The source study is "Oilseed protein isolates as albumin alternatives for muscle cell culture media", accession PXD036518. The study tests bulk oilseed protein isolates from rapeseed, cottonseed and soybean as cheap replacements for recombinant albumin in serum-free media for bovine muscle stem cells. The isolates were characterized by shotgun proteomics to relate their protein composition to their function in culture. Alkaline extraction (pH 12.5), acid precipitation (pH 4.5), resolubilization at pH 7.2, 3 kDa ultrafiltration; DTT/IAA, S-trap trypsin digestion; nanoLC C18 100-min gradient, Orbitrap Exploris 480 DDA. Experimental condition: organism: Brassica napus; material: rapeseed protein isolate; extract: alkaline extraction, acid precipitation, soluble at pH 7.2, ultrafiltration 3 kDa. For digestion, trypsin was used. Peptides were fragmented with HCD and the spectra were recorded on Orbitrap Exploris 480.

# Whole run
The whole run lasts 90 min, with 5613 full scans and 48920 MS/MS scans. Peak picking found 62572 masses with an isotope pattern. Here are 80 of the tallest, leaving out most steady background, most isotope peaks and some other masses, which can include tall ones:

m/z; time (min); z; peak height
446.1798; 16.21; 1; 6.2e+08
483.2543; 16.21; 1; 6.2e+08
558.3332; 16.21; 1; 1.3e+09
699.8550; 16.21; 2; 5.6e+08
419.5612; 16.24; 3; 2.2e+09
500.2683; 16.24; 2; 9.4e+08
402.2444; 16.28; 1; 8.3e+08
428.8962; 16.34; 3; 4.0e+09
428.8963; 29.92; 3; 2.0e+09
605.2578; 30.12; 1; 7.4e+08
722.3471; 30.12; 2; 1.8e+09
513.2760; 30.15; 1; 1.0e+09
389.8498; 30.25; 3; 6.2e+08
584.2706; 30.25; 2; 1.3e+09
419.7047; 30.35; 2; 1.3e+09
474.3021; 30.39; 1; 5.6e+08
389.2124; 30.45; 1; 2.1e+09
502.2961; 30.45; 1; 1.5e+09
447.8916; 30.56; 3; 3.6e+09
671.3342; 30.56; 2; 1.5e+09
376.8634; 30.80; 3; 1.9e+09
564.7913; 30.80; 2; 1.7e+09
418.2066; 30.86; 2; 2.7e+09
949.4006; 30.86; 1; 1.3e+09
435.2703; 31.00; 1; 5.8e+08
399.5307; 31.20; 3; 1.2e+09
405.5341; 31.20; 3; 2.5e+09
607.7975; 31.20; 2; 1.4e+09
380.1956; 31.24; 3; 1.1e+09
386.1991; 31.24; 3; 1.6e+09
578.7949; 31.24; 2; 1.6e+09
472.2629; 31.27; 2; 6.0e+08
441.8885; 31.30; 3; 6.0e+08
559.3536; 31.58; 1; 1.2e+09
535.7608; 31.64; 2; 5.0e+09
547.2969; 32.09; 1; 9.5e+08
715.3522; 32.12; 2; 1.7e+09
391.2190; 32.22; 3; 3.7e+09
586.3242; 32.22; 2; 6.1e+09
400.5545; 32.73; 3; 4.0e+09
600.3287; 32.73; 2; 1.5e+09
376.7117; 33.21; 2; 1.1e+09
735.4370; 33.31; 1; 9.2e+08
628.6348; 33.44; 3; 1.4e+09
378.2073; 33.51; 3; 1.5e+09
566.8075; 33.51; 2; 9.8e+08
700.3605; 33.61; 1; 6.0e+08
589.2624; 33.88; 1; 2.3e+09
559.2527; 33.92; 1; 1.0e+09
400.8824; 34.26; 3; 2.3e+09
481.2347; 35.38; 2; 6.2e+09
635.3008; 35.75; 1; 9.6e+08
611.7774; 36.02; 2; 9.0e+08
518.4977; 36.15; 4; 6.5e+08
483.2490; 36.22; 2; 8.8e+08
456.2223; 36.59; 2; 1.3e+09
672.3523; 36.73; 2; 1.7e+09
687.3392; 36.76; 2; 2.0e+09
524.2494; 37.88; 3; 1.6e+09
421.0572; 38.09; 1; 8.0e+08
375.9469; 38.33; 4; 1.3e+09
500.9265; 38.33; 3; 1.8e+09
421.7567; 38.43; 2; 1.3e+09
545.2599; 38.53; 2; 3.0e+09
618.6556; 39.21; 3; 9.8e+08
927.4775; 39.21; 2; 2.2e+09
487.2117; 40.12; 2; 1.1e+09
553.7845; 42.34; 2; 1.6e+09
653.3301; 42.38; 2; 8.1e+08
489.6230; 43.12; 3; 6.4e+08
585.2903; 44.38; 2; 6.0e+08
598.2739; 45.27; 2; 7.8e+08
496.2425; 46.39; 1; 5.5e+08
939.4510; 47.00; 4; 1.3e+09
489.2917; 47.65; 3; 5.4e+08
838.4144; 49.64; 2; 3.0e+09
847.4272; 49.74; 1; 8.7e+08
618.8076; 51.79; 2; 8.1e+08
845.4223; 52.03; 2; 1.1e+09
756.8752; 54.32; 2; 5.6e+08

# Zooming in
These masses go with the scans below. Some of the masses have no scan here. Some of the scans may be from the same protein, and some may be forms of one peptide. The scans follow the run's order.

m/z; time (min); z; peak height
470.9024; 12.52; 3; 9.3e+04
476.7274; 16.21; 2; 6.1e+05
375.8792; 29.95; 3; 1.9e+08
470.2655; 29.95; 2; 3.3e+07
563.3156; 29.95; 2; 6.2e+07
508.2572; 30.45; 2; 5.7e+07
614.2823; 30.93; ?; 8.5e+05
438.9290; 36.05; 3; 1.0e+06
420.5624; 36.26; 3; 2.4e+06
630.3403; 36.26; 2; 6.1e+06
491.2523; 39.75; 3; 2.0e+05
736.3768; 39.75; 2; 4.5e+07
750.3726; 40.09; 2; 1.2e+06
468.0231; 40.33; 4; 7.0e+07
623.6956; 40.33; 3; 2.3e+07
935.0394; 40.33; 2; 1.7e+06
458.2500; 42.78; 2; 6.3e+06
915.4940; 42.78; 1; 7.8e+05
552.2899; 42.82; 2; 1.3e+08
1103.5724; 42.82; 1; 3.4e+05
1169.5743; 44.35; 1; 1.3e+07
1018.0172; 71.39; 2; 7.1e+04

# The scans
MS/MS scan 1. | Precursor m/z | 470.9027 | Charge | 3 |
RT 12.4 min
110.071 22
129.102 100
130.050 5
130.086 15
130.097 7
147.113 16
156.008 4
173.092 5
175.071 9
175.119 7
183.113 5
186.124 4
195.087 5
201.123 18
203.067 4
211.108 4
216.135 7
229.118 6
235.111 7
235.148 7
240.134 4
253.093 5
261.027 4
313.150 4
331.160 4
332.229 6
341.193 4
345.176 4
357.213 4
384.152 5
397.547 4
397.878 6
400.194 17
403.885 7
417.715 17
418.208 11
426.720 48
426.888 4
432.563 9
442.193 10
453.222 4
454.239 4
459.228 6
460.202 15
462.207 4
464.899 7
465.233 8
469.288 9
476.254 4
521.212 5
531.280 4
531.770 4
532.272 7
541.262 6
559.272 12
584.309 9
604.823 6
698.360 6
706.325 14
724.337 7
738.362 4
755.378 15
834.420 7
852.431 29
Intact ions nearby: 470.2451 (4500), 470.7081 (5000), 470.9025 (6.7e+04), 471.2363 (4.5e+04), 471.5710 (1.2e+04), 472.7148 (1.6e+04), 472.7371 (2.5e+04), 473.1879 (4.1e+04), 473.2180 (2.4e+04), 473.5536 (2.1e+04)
Ions assigned: 147.113 = y1 | 332.229 = y3 | 469.288 = y4 | 235.148 = y4^2 | 584.309 = y5 | 698.360 = y6 | 755.378 = y7 | 852.431 = y8 | 426.720 = y8^2 | 476.254 = y9^2 | 604.823 = y11^2 | 432.563 = y12^3 | 203.067 = b2 | 331.160 = b3 | 460.202 = b4 | 559.272 = b5 | 129.102 = y1-H2O | 130.086 = y1-NH3 | 834.420 = y8-H2O | 417.715 = y8-H2O^2 | 418.208 = y8-NH3^2 | 531.770 = y10-H2O^2 | 313.150 = b3-H2O | 442.193 = b4-H2O | 541.262 = b5-H2O | 175.071 = a2 | 531.280 = a5 | 464.899 = p-H2O^3 | 465.233 = p-NH3^3 | 186.124 = int GK | 195.087 = int HG | 201.123 = int EV-CO | 211.108 = int EV-H2O | 216.135 = int SK | 229.118 = int EV | 253.093 = int DH | 345.176 = int SKE | 357.213 = int KEV | 384.152 = int PGND | 521.212 = int PGNDH | 110.071 = H immonium
Possible sequences: {"DSKEVPGNDHGKK": "99%"}
Protein: Jacalin-type lectin domain-containing protein (HID58_002894, A0ABQ8ENJ6)

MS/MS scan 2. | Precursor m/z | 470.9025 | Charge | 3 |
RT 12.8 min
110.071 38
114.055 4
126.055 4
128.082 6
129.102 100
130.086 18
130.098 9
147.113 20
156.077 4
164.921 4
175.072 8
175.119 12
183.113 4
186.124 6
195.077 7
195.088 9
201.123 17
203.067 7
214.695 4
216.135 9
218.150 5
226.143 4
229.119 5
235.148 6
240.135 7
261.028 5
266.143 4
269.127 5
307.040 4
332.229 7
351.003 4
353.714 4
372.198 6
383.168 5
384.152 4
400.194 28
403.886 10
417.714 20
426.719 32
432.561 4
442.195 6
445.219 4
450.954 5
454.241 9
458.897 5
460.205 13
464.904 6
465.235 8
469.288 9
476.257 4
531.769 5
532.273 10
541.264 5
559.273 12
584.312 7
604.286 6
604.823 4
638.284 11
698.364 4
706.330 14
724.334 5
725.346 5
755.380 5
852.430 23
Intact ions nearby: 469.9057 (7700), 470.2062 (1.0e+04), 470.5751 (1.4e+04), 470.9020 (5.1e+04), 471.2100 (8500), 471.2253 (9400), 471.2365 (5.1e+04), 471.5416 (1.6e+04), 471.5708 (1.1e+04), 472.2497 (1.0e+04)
The same precursor as scan 1 and at about the same time. Recurring here: that scan's y5, y6, y7, y8, y8^2, y9^2, y11^2 and y12^3.
Ions assigned: 147.113 = y1 | 332.229 = y3 | 469.288 = y4 | 235.148 = y4^2 | 584.312 = y5 | 698.364 = y6 | 755.380 = y7 | 852.430 = y8 | 426.719 = y8^2 | 476.257 = y9^2 | 604.823 = y11^2 | 432.561 = y12^3 | 203.067 = b2 | 460.205 = b4 | 559.273 = b5 | 129.102 = y1-H2O | 130.086 = y1-NH3 | 417.714 = y8-H2O^2 | 531.769 = y10-H2O^2 | 442.195 = b4-H2O | 541.264 = b5-H2O | 175.072 = a2 | 464.904 = p-H2O^3 | 186.124 = int GK | 195.088 = int HG | 201.123 = int EV-CO | 216.135 = int SK | 229.119 = int EV | 269.127 = int PGN | 384.152 = int PGND | 110.071 = H immonium | 465.235 = p-H2O^3 13C
Possible sequences: {"DSKEVPGNDHGKK": "99%"}
Protein: Jacalin-type lectin domain-containing protein (HID58_002894, A0ABQ8ENJ6)

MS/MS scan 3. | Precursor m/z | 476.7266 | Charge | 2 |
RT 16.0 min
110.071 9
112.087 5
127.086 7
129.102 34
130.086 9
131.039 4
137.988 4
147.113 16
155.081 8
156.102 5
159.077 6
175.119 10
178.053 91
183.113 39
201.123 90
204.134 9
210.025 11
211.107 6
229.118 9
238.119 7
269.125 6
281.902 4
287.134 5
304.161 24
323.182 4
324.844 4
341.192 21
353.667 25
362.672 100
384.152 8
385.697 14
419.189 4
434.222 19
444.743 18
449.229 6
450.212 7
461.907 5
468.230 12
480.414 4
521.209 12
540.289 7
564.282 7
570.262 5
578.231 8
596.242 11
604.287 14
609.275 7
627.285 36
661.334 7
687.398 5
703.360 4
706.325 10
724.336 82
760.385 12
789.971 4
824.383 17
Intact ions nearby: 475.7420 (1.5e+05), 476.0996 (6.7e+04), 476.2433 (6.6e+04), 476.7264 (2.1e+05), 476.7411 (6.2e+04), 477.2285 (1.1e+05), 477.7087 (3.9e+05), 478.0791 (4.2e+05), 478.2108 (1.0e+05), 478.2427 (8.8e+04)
Ions assigned: 147.113 = y1 | 204.134 = y2 | 341.192 = y3 | 570.262 = y5 | 627.285 = y6 | 724.336 = y7 | 362.672 = y7^2 | 229.118 = b2 | 129.102 = y1-H2O | 130.086 = y1-NH3 | 323.182 = y3-H2O | 609.275 = y6-H2O | 706.325 = y7-H2O | 353.667 = y7-H2O^2 | 211.107 = b2-H2O | 201.123 = a2 | 127.086 = int PG-CO | 155.081 = int PG | 269.125 = int PGN | 384.152 = int PGND | 521.209 = int PGNDH | 578.231 = int PGNDHG | 110.071 = H immonium
Possible sequences: {"EVPGNDHGK": "95%"}
Protein: Jacalin-type lectin domain-containing protein (HID58_002894, A0ABQ8ENJ6)

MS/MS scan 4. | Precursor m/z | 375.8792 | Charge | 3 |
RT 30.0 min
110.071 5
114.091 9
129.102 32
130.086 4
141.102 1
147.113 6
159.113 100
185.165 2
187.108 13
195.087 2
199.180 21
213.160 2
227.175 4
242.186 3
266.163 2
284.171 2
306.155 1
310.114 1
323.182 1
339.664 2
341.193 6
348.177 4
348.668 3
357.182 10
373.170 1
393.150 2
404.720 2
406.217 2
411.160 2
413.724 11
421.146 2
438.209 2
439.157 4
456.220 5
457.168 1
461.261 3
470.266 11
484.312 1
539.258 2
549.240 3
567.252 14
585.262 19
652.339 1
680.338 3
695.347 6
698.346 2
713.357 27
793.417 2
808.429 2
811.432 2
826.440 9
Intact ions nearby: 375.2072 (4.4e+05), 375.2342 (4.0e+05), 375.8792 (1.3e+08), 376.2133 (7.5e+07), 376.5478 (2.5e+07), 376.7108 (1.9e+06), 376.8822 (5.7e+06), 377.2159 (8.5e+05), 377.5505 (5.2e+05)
Ions assigned: 147.113 = y1 | 284.171 = y2 | 341.193 = y3 | 456.220 = y4 | 585.262 = y5 | 713.357 = y6 | 357.182 = y6^2 | 826.440 = y7 | 413.724 = y7^2 | 470.266 = y8^2 | 187.108 = b2 | 129.102 = y1-H2O | 130.086 = y1-NH3 | 266.163 = y2-H2O | 323.182 = y3-H2O | 438.209 = y4-H2O | 567.252 = y5-H2O | 695.347 = y6-H2O | 348.177 = y6-H2O^2 | 348.668 = y6-NH3^2 | 808.429 = y7-H2O | 404.720 = y7-H2O^2 | 461.261 = y8-H2O^2 | 159.113 = a2 | 185.165 = int VL-CO | 195.087 = int GH | 199.180 = int LL-CO | 213.160 = int VL | 227.175 = int LL | 242.186 = int LK | 310.114 = int DGH | 373.170 = int KED | 439.157 = int EDGH | 484.312 = int LLKE | 110.071 = H immonium
Possible sequences: {"SVLLKEDGHK": "99%"}
Protein: Jacalin-type lectin domain-containing protein (HID58_002894, A0ABQ8ENJ6)

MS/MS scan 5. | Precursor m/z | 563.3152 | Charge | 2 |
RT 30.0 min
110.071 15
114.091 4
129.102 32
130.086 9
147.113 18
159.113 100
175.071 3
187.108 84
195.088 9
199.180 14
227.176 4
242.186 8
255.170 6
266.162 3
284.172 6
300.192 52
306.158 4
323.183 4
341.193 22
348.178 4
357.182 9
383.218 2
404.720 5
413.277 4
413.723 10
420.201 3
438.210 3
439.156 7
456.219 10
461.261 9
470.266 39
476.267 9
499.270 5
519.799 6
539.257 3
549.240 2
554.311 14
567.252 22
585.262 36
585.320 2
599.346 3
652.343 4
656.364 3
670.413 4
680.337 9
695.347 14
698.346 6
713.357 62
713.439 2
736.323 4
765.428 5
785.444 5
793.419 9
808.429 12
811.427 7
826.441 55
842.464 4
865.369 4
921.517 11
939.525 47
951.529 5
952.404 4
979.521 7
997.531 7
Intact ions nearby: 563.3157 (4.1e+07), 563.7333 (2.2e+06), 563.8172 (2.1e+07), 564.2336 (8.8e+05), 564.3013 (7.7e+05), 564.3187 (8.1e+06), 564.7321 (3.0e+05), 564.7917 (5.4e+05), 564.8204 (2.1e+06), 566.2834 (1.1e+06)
Same neutral mass as scan 4, in a different charge state and at about the same time. Shared peaks include scan 4's y3, y4, y5, y6, y6^2, y7, y7^2 and y8^2.
Ions assigned: 147.113 = y1 | 284.172 = y2 | 341.193 = y3 | 456.219 = y4 | 585.262 = y5 | 713.357 = y6 | 357.182 = y6^2 | 826.441 = y7 | 413.723 = y7^2 | 939.525 = y8 | 470.266 = y8^2 | 519.799 = y9^2 | 187.108 = b2 | 300.192 = b3 | 413.277 = b4 | 670.413 = b6 | 785.444 = b7 | 842.464 = b8 | 979.521 = b9 | 129.102 = y1-H2O | 130.086 = y1-NH3 | 266.162 = y2-H2O | 323.183 = y3-H2O | 438.210 = y4-H2O | 567.252 = y5-H2O | 695.347 = y6-H2O | 348.178 = y6-H2O^2 | 808.429 = y7-H2O | 404.720 = y7-H2O^2 | 921.517 = y8-H2O | 461.261 = y8-H2O^2 | 159.113 = a2 | 951.529 = a9 | 554.311 = p-H2O^2 | 195.088 = int GH | 199.180 = int LL-CO | 227.176 = int LL | 242.186 = int LK | 439.156 = int EDGH | 110.071 = H immonium
Possible sequences: {"SVLLKEDGHK": "99%"}
Protein: Jacalin-type lectin domain-containing protein (HID58_002894, A0ABQ8ENJ6)

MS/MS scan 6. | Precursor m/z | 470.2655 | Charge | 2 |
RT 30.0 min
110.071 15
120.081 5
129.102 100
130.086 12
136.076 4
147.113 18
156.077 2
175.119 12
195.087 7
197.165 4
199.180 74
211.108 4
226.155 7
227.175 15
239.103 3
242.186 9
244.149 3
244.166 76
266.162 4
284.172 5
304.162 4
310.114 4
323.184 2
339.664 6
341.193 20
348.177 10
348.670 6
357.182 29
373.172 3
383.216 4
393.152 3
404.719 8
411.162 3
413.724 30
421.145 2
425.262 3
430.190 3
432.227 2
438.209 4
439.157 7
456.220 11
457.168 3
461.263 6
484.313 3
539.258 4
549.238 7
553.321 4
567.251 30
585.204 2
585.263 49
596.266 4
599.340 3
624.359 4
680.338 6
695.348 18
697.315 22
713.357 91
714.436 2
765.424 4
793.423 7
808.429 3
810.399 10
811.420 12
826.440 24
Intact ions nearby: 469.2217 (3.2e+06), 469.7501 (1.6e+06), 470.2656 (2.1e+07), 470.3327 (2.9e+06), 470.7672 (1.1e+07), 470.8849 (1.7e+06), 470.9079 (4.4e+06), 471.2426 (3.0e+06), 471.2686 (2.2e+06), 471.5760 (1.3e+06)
Against scan 4, the neutral mass is about 186.10 Da lighter. The two peak together, so the shorter may have broken off the longer in the ion source. The peaks in common include that scan's y2, y3, y4, y5, y6, y6^2, y7 and y7^2.
Ions assigned: 147.113 = y1 | 284.172 = y2 | 341.193 = y3 | 456.220 = y4 | 585.263 = y5 | 713.357 = y6 | 357.182 = y6^2 | 826.440 = y7 | 413.724 = y7^2 | 227.175 = b2 | 484.313 = b4 | 599.340 = b5 | 793.423 = b7 | 129.102 = y1-H2O | 130.086 = y1-NH3 | 266.162 = y2-H2O | 323.184 = y3-H2O | 438.209 = y4-H2O | 567.251 = y5-H2O | 695.348 = y6-H2O | 348.177 = y6-H2O^2 | 348.670 = y6-NH3^2 | 808.429 = y7-H2O | 404.719 = y7-H2O^2 | 199.180 = a2 | 765.424 = a7 | 461.263 = p-H2O^2 | 195.087 = int GH | 242.186 = int LK | 310.114 = int DGH | 373.172 = int KED | 430.190 = int KEDG | 439.157 = int EDGH | 110.071 = H immonium
Possible sequences: {"LLKEDGHK": "99%"}
Protein: Jacalin-type lectin domain-containing protein (HID58_002894, A0ABQ8ENJ6)

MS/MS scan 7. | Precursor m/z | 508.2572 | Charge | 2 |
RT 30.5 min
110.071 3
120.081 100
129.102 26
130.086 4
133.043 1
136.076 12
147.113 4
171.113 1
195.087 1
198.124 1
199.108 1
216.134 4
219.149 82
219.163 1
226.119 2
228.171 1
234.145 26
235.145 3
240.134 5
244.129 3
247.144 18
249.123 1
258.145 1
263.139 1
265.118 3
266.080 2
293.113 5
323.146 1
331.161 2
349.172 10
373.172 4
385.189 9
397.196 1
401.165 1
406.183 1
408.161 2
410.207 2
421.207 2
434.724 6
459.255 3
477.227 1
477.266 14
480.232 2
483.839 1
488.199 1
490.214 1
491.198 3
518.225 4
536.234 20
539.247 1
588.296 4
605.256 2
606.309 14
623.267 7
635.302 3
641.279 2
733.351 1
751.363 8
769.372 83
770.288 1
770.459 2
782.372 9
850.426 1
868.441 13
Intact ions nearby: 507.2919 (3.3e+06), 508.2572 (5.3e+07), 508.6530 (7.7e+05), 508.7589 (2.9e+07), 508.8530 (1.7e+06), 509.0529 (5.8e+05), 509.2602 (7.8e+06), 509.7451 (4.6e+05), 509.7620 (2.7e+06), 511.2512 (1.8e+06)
Ions assigned: 147.113 = y1 | 234.145 = y2 | 349.172 = y3 | 477.266 = y4 | 606.309 = y5 | 769.372 = y6 | 385.189 = y6^2 | 868.441 = y7 | 434.724 = y7^2 | 247.144 = b2 | 410.207 = b3 | 539.247 = b4 | 782.372 = b6 | 129.102 = y1-H2O | 130.086 = y1-NH3 | 216.134 = y2-H2O | 331.161 = y3-H2O | 459.255 = y4-H2O | 588.296 = y5-H2O | 751.363 = y6-H2O | 850.426 = y7-H2O | 219.149 = a2 | 235.145 = int VY-CO | 240.134 = int EK-H2O | 244.129 = int KD | 258.145 = int EK | 263.139 = int VY | 265.118 = int YE-CO | 293.113 = int YE | 373.172 = int EKD | 421.207 = int YEK | 536.234 = int YEKD | 120.081 = F immonium | 136.076 = Y immonium
Possible sequences: {"FVYEKDSK": "99%"}
Protein: Jacalin-type lectin domain-containing protein (HID58_002894, A0ABQ8ENJ6)

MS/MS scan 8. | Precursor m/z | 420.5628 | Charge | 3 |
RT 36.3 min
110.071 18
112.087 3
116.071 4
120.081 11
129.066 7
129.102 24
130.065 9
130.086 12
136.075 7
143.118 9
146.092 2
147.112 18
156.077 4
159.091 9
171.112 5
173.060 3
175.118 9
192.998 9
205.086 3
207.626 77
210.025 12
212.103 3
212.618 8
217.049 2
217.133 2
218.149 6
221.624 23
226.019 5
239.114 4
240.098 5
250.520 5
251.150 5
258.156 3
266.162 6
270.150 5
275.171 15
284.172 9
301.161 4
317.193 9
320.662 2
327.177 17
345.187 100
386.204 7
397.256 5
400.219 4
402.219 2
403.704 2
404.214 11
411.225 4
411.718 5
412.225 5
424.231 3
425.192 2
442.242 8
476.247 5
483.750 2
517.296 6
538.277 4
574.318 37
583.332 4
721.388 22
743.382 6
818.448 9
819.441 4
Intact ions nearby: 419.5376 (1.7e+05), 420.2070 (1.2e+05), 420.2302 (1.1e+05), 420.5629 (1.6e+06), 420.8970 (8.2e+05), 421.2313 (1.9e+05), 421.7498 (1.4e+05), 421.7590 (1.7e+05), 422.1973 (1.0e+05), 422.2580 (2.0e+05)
Ions assigned: 147.112 = y1 | 218.149 = y2 | 275.171 = y3 | 404.214 = y4 | 517.296 = y5 | 574.318 = y6 | 721.388 = y7 | 258.156 = b2 | 345.187 = b3 | 442.242 = b4 | 221.624 = b4^2 | 270.150 = b5^2 | 743.382 = b7 | 129.102 = y1-H2O | 130.086 = y1-NH3 | 386.204 = y4-H2O | 327.177 = b3-H2O | 424.231 = b4-H2O | 212.618 = b4-H2O^2 | 317.193 = a3 | 129.066 = int GA | 143.118 = int GL-CO | 171.112 = int GL | 112.087 = R-NH3 immonium | 120.081 = F immonium
Possible sequences: {"RTSPPFGLEGAK": "99%"}
Protein: Jacalin-type lectin domain-containing protein (HID58_002894, A0ABQ8ENJ6)

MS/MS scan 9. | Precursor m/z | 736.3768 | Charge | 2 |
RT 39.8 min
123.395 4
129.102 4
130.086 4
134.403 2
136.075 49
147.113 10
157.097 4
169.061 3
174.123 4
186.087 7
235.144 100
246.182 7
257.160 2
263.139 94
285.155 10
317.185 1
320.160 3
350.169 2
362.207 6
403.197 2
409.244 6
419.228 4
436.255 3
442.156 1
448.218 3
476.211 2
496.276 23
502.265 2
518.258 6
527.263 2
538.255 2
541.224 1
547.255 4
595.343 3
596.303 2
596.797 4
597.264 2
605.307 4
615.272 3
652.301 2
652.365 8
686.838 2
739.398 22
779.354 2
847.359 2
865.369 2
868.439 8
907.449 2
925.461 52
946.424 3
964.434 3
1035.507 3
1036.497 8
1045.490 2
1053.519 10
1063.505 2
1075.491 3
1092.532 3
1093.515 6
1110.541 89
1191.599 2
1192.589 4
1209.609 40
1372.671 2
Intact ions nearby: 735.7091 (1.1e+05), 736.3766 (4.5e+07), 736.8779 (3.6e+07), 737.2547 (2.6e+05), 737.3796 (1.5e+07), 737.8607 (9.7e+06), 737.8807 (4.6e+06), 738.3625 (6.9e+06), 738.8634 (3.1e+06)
Ions assigned: 147.113 = y1 | 246.182 = y2 | 409.244 = y3 | 496.276 = y4 | 595.343 = y5 | 652.365 = y6 | 739.398 = y7 | 868.439 = y8 | 925.461 = y9 | 1053.519 = y10 | 527.263 = y10^2 | 1110.541 = y11 | 1209.609 = y12 | 605.307 = y12^2 | 1372.671 = y13 | 686.838 = y13^2 | 263.139 = b2 | 362.207 = b3 | 419.228 = b4 | 1063.505 = b11 | 129.102 = y1-H2O | 130.086 = y1-NH3 | 907.449 = y9-H2O | 1035.507 = y10-H2O | 1036.497 = y10-NH3 | 518.258 = y10-H2O^2 | 1092.532 = y11-H2O | 1093.515 = y11-NH3 | 1191.599 = y12-H2O | 1192.589 = y12-NH3 | 596.303 = y12-H2O^2 | 596.797 = y12-NH3^2 | 1045.490 = b11-H2O | 235.144 = a2 | 157.097 = int VG | 186.087 = int GQ | 285.155 = int VGQ | 320.160 = int YVG | 350.169 = int VSY | 448.218 = int YVGQ | 136.075 = Y immonium
Possible sequences: {"VYVGQGESGVSYVK": "99%"}
Protein: Jacalin-type lectin domain-containing protein (HID58_002894, A0ABQ8ENJ6)

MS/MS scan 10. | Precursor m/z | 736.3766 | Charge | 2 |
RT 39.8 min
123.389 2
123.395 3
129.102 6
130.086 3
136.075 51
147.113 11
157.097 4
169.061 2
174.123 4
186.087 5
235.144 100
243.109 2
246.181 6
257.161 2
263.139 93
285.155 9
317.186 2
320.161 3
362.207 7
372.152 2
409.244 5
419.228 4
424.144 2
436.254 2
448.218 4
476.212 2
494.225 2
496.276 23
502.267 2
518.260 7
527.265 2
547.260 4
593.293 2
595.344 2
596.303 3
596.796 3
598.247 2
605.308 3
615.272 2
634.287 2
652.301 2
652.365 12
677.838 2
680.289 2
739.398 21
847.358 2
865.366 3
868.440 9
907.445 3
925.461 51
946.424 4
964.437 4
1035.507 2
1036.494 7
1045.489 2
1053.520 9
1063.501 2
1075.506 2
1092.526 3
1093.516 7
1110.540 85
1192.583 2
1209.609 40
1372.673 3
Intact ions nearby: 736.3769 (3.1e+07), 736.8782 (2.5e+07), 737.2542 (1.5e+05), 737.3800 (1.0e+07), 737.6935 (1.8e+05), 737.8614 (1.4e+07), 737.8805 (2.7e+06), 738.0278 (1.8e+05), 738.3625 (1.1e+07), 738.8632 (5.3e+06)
The same precursor as scan 9 and at about the same time. Recurring here: that scan's y8, y9, y10, y10^2, y11, y12, y12^2 and y13.
Ions assigned: 147.113 = y1 | 246.181 = y2 | 409.244 = y3 | 496.276 = y4 | 595.344 = y5 | 652.365 = y6 | 739.398 = y7 | 868.440 = y8 | 925.461 = y9 | 1053.520 = y10 | 527.265 = y10^2 | 1110.540 = y11 | 1209.609 = y12 | 605.308 = y12^2 | 1372.673 = y13 | 263.139 = b2 | 362.207 = b3 | 419.228 = b4 | 1063.501 = b11 | 129.102 = y1-H2O | 130.086 = y1-NH3 | 907.445 = y9-H2O | 1035.507 = y10-H2O | 1036.494 = y10-NH3 | 518.260 = y10-H2O^2 | 1092.526 = y11-H2O | 1093.516 = y11-NH3 | 547.260 = y11-NH3^2 | 1192.583 = y12-NH3 | 596.303 = y12-H2O^2 | 596.796 = y12-NH3^2 | 677.838 = y13-H2O^2 | 1045.489 = b11-H2O | 235.144 = a2 | 157.097 = int VG | 186.087 = int GQ | 243.109 = int GQG | 285.155 = int VGQ | 320.161 = int YVG | 372.152 = int GQGE | 448.218 = int YVGQ | 136.075 = Y immonium
Possible sequences: {"VYVGQGESGVSYVK": "99%"}
Protein: Jacalin-type lectin domain-containing protein (HID58_002894, A0ABQ8ENJ6)

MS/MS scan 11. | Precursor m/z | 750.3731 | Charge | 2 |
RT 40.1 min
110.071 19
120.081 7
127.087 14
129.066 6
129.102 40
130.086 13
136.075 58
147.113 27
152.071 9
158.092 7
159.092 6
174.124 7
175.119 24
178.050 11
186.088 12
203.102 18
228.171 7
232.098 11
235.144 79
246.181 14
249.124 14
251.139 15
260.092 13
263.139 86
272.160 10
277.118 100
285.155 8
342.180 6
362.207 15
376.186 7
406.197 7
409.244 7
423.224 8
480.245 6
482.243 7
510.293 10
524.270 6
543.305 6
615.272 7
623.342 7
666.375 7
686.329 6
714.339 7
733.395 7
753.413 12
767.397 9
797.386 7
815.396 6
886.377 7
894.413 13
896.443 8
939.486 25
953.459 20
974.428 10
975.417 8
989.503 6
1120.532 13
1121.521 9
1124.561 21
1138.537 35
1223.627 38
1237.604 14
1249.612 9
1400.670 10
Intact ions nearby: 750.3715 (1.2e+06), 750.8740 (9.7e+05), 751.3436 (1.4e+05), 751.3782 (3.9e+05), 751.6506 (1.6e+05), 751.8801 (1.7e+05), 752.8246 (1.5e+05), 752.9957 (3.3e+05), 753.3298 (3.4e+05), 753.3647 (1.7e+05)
Compared with scan 9, this peptide measures about 27.99 Da heavier. Shared peaks include that scan's b2, b3, y1, y2 and y3. Shifted by that mass: that scan's y4 to 524.270, y5 to 623.342, y7 to 767.397, y8 to 896.443, y9 to 953.459.
Ions assigned: 147.113 = y1 | 246.181 = y2 | 409.244 = y3 | 524.270 = y4 | 623.342 = y5 | 767.397 = y7 | 896.443 = y8 | 953.459 = y9 | 1138.537 = y11 | 1237.604 = y12 | 1400.670 = y13 | 263.139 = b2 | 362.207 = b3 | 129.102 = y1-H2O | 130.086 = y1-NH3 | 228.171 = y2-H2O | 1120.532 = y11-H2O | 1121.521 = y11-NH3 | 235.144 = a2 | 158.092 = int GQ-CO | 186.088 = int GQ | 285.155 = int VGQ | 342.180 = int VGQG | 136.075 = Y immonium
Possible sequences: {"VYVGQGESGVS(+27.99)YVK": "90%"}
Protein: Jacalin-type lectin domain-containing protein (HID58_002894, A0ABQ8ENJ6)

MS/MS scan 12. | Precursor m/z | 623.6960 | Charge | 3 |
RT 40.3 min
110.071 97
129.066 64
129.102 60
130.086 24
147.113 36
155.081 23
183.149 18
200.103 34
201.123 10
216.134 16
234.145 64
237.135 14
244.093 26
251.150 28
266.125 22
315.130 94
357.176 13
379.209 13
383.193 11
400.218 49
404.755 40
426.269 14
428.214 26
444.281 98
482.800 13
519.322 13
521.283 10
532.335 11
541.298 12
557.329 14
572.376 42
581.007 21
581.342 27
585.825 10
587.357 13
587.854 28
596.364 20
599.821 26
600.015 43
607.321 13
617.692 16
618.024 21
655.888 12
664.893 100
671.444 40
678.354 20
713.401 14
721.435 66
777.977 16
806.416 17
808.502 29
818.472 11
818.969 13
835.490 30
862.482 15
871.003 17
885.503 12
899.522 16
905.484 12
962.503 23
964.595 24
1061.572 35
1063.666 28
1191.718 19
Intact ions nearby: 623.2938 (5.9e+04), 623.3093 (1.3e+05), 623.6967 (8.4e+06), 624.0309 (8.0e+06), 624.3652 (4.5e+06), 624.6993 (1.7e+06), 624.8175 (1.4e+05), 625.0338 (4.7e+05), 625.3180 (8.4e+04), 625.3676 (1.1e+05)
Ions assigned: 147.113 = y1 | 234.145 = y2 | 444.281 = y4 | 572.376 = y5 | 671.444 = y6 | 808.502 = y7 | 404.755 = y7^2 | 964.595 = y9 | 482.800 = y9^2 | 1063.666 = y10 | 532.335 = y10^2 | 1191.718 = y11 | 596.364 = y11^2 | 664.893 = y12^2 | 721.435 = y13^2 | 777.977 = y14^2 | 835.490 = y15^2 | 557.329 = y15^3 | 871.003 = y16^2 | 581.007 = y16^3 | 899.522 = y17^2 | 600.015 = y17^3 | 129.066 = b2 | 200.103 = b3 | 315.130 = b4 | 428.214 = b5 | 541.298 = b6 | 678.354 = b7 | 806.416 = b8 | 905.484 = b9 | 962.503 = b10 | 1061.572 = b11 | 599.821 = b12^2 | 713.401 = b14^2 | 818.472 = b16^2 | 129.102 = y1-H2O | 130.086 = y1-NH3 | 216.134 = y2-H2O | 426.269 = y4-H2O | 587.357 = y11-H2O^2 | 587.854 = y11-NH3^2 | 655.888 = y12-H2O^2 | 400.218 = a5 | 617.692 = p-H2O^3 | 618.024 = p-NH3^3 | 201.123 = int IS | 237.135 = int VH | 244.093 = int GAD | 251.150 = int LH | 266.125 = int HQ | 357.176 = int GADI | 379.209 = int LHQ | 110.071 = H immonium | 581.342 = y16^3 13C | 818.969 = b16^2 13C
Possible sequences: {"AGADILHQVGVHVKPISK": "99%"}
Protein: Jacalin-type lectin domain-containing protein (HID58_002894, A0ABQ8ENJ6)

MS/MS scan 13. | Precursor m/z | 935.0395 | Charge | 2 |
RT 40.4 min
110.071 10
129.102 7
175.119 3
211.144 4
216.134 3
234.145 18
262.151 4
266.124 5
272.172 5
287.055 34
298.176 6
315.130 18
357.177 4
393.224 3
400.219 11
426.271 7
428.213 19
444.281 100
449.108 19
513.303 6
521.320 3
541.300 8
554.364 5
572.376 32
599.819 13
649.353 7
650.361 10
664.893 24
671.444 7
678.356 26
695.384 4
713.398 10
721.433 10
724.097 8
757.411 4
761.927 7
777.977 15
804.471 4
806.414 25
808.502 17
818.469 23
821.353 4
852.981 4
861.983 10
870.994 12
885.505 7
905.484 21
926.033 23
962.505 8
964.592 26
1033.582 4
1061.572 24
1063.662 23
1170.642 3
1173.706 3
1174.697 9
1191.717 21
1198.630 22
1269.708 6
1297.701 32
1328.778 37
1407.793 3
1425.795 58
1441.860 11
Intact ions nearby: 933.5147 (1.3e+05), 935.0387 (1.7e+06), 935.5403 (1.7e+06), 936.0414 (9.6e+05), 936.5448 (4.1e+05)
The same neutral mass as scan 12, at another charge and at about the same time. Shared peaks include scan 12's y6, y7, y9, y10, y11, y12^2, y13^2 and y14^2.
Ions assigned: 234.145 = y2 | 444.281 = y4 | 572.376 = y5 | 671.444 = y6 | 808.502 = y7 | 964.592 = y9 | 1063.662 = y10 | 1191.717 = y11 | 1328.778 = y12 | 664.893 = y12^2 | 1441.860 = y13 | 721.433 = y13^2 | 777.977 = y14^2 | 315.130 = b4 | 428.213 = b5 | 541.300 = b6 | 678.356 = b7 | 806.414 = b8 | 905.484 = b9 | 962.505 = b10 | 1061.572 = b11 | 1198.630 = b12 | 599.819 = b12^2 | 1297.701 = b13 | 649.353 = b13^2 | 1425.795 = b14 | 713.398 = b14^2 | 761.927 = b15^2 | 818.469 = b16^2 | 861.983 = b17^2 | 129.102 = y1-H2O | 216.134 = y2-H2O | 426.271 = y4-H2O | 554.364 = y5-H2O | 1173.706 = y11-H2O | 1174.697 = y11-NH3 | 1407.793 = b14-H2O | 852.981 = b17-H2O^2 | 400.219 = a5 | 513.303 = a6 | 650.361 = a7 | 1033.582 = a11 | 1170.642 = a12 | 1269.708 = a13 | 926.033 = p-H2O^2 | 211.144 = int PI | 266.124 = int HQ | 298.176 = int PIS | 357.177 = int GADI | 393.224 = int VGVH | 110.071 = H immonium
Possible sequences: {"AGADILHQVGVHVKPISK": "99%"}
Protein: Jacalin-type lectin domain-containing protein (HID58_002894, A0ABQ8ENJ6)

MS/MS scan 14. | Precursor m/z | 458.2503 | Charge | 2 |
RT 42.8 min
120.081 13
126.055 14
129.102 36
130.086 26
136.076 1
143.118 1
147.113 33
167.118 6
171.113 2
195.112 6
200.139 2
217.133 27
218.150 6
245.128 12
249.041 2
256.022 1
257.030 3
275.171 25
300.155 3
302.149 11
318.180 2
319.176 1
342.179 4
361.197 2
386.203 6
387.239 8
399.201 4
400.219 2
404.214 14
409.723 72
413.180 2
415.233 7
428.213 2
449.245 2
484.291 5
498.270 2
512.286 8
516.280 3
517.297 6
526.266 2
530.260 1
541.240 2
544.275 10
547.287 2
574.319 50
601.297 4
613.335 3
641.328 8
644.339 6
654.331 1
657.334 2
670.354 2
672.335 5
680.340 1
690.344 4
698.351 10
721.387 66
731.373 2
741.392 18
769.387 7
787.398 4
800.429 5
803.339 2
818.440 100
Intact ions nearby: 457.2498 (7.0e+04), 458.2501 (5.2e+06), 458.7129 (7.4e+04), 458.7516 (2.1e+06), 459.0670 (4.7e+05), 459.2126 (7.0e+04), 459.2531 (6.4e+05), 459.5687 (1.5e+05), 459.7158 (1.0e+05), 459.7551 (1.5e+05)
Against scan 8, this peptide measures about 344.18 Da lighter. Shared peaks include scan 8's y1, y2, y3, y4, y5, y6 and y7. Shifted by that mass: that scan's b7 to 399.201 (b4 here).
Ions assigned: 147.113 = y1 | 218.150 = y2 | 275.171 = y3 | 404.214 = y4 | 517.297 = y5 | 574.319 = y6 | 721.387 = y7 | 361.197 = y7^2 | 818.440 = y8 | 409.723 = y8^2 | 195.112 = b2 | 342.179 = b3 | 399.201 = b4 | 512.286 = b5 | 641.328 = b6 | 698.351 = b7 | 769.387 = b8 | 129.102 = y1-H2O | 130.086 = y1-NH3 | 200.139 = y2-H2O | 386.203 = y4-H2O | 800.429 = y8-H2O | 680.340 = b7-H2O | 167.118 = a2 | 484.291 = a5 | 613.335 = a6 | 670.354 = a7 | 741.392 = a8 | 449.245 = p-H2O^2 | 143.118 = int GL-CO | 171.113 = int GL | 217.133 = int PF-CO | 245.128 = int PF | 300.155 = int GLE | 302.149 = int PFG | 318.180 = int FGL | 415.233 = int PFGL | 544.275 = int PFGLE | 601.297 = int PFGLEG | 120.081 = F immonium
Possible sequences: {"PPFGLEGAK": "99%"}
Protein: Jacalin-type lectin domain-containing protein (HID58_002894, A0ABQ8ENJ6)

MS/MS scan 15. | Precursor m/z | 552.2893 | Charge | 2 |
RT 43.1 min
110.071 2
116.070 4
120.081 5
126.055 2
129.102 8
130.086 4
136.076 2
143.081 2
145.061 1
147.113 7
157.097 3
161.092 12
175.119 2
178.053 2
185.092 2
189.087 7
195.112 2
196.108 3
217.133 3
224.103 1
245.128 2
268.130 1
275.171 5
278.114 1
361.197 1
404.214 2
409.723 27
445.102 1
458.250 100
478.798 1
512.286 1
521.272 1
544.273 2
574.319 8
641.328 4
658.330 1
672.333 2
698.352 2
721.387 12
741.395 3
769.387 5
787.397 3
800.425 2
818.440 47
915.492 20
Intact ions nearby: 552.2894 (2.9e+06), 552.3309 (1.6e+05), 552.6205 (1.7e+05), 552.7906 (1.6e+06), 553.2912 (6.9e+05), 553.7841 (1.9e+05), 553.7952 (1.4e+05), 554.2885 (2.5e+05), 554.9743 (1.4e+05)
Compared with scan 8, the neutral mass is about 156.10 Da lighter. The peaks in common include that scan's y1, y3, y4, y6 and y7. Shifted by that mass: that scan's b3 to 189.087 (b2 here).
Ions assigned: 147.113 = y1 | 275.171 = y3 | 404.214 = y4 | 574.319 = y6 | 721.387 = y7 | 361.197 = y7^2 | 818.440 = y8 | 409.723 = y8^2 | 915.492 = y9 | 458.250 = y9^2 | 189.087 = b2 | 129.102 = y1-H2O | 130.086 = y1-NH3 | 800.425 = y8-H2O | 268.130 = b3-H2O | 161.092 = a2 | 157.097 = int SP-CO | 185.092 = int SP | 195.112 = int PP | 217.133 = int PF-CO | 245.128 = int PF | 512.286 = int PPFGL | 544.273 = int PFGLE | 641.328 = int PPFGLE | 120.081 = F immonium
Possible sequences: {"TSPPFGLEGAK": "99%"}
Protein: Jacalin-type lectin domain-containing protein (HID58_002894, A0ABQ8ENJ6)

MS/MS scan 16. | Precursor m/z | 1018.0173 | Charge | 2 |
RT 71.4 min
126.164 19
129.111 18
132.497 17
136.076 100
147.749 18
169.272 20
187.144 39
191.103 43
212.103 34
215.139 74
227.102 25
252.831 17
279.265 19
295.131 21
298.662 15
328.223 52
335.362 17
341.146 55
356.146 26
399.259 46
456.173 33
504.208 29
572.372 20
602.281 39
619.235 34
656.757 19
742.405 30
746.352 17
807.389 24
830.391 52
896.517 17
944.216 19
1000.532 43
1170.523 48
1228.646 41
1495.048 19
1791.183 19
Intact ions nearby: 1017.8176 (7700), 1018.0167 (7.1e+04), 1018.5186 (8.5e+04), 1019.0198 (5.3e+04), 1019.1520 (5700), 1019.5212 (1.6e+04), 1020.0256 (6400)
Ions assigned: 191.103 = y2 | 807.389 = y7 | 215.139 = b2 | 328.223 = b3 | 399.259 = b4 | 1000.532 = b9 | 1228.646 = b11 | 187.144 = a2 | 341.146 = int PNE | 356.146 = int PEE | 456.173 = int DPNE | 504.208 = int PNEY | 602.281 = int PEEFV | 136.076 = Y immonium
Possible sequences: {"TLLAPEEFVLDPNEYITA": "90%"}
Protein: Jacalin-type lectin domain-containing protein (HID58_002894, A0ABQ8ENJ6)

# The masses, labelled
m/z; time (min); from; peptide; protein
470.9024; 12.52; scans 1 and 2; DSKEVPGNDHGKK; Jacalin-type lectin domain-containing protein (A0ABQ8ENJ6)
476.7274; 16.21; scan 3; EVPGNDHGK; Jacalin-type lectin domain-containing protein (A0ABQ8ENJ6)
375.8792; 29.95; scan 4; SVLLKEDGHK; Jacalin-type lectin domain-containing protein (A0ABQ8ENJ6)
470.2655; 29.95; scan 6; LLKEDGHK; Jacalin-type lectin domain-containing protein (A0ABQ8ENJ6)
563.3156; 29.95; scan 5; SVLLKEDGHK; Jacalin-type lectin domain-containing protein (A0ABQ8ENJ6)
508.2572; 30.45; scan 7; FVYEKDSK; Jacalin-type lectin domain-containing protein (A0ABQ8ENJ6)
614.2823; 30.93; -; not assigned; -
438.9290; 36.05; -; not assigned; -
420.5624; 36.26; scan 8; RTSPPFGLEGAK; Jacalin-type lectin domain-containing protein (A0ABQ8ENJ6)
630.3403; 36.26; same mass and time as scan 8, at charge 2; RTSPPFGLEGAK; Jacalin-type lectin domain-containing protein (A0ABQ8ENJ6)
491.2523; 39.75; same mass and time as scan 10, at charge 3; VYVGQGESGVSYVK; Jacalin-type lectin domain-containing protein (A0ABQ8ENJ6)
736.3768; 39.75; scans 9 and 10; VYVGQGESGVSYVK; Jacalin-type lectin domain-containing protein (A0ABQ8ENJ6)
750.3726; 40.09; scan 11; VYVGQGESGVS(+27.99)YVK; Jacalin-type lectin domain-containing protein (A0ABQ8ENJ6)
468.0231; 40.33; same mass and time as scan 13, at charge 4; AGADILHQVGVHVKPISK; Jacalin-type lectin domain-containing protein (A0ABQ8ENJ6)
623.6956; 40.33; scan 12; AGADILHQVGVHVKPISK; Jacalin-type lectin domain-containing protein (A0ABQ8ENJ6)
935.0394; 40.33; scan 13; AGADILHQVGVHVKPISK; Jacalin-type lectin domain-containing protein (A0ABQ8ENJ6)
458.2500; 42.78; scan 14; PPFGLEGAK; Jacalin-type lectin domain-containing protein (A0ABQ8ENJ6)
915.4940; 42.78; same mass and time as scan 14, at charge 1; PPFGLEGAK; Jacalin-type lectin domain-containing protein (A0ABQ8ENJ6)
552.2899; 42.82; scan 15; TSPPFGLEGAK; Jacalin-type lectin domain-containing protein (A0ABQ8ENJ6)
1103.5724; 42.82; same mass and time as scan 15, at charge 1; TSPPFGLEGAK; Jacalin-type lectin domain-containing protein (A0ABQ8ENJ6)
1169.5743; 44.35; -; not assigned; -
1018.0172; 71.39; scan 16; TLLAPEEFVLDPNEYITA; Jacalin-type lectin domain-containing protein (A0ABQ8ENJ6)

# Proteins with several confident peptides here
- Scans 1, 2, 3, 4, 5, 6, 7, 8, 9, 10, 11, 12, 13, 14, 15 and 16: 11 peptides of Jacalin-type lectin domain-containing protein (HID58_002894, A0ABQ8ENJ6). These scans cover residues 339-388, 414-435 and 443-460 of its 460 residues.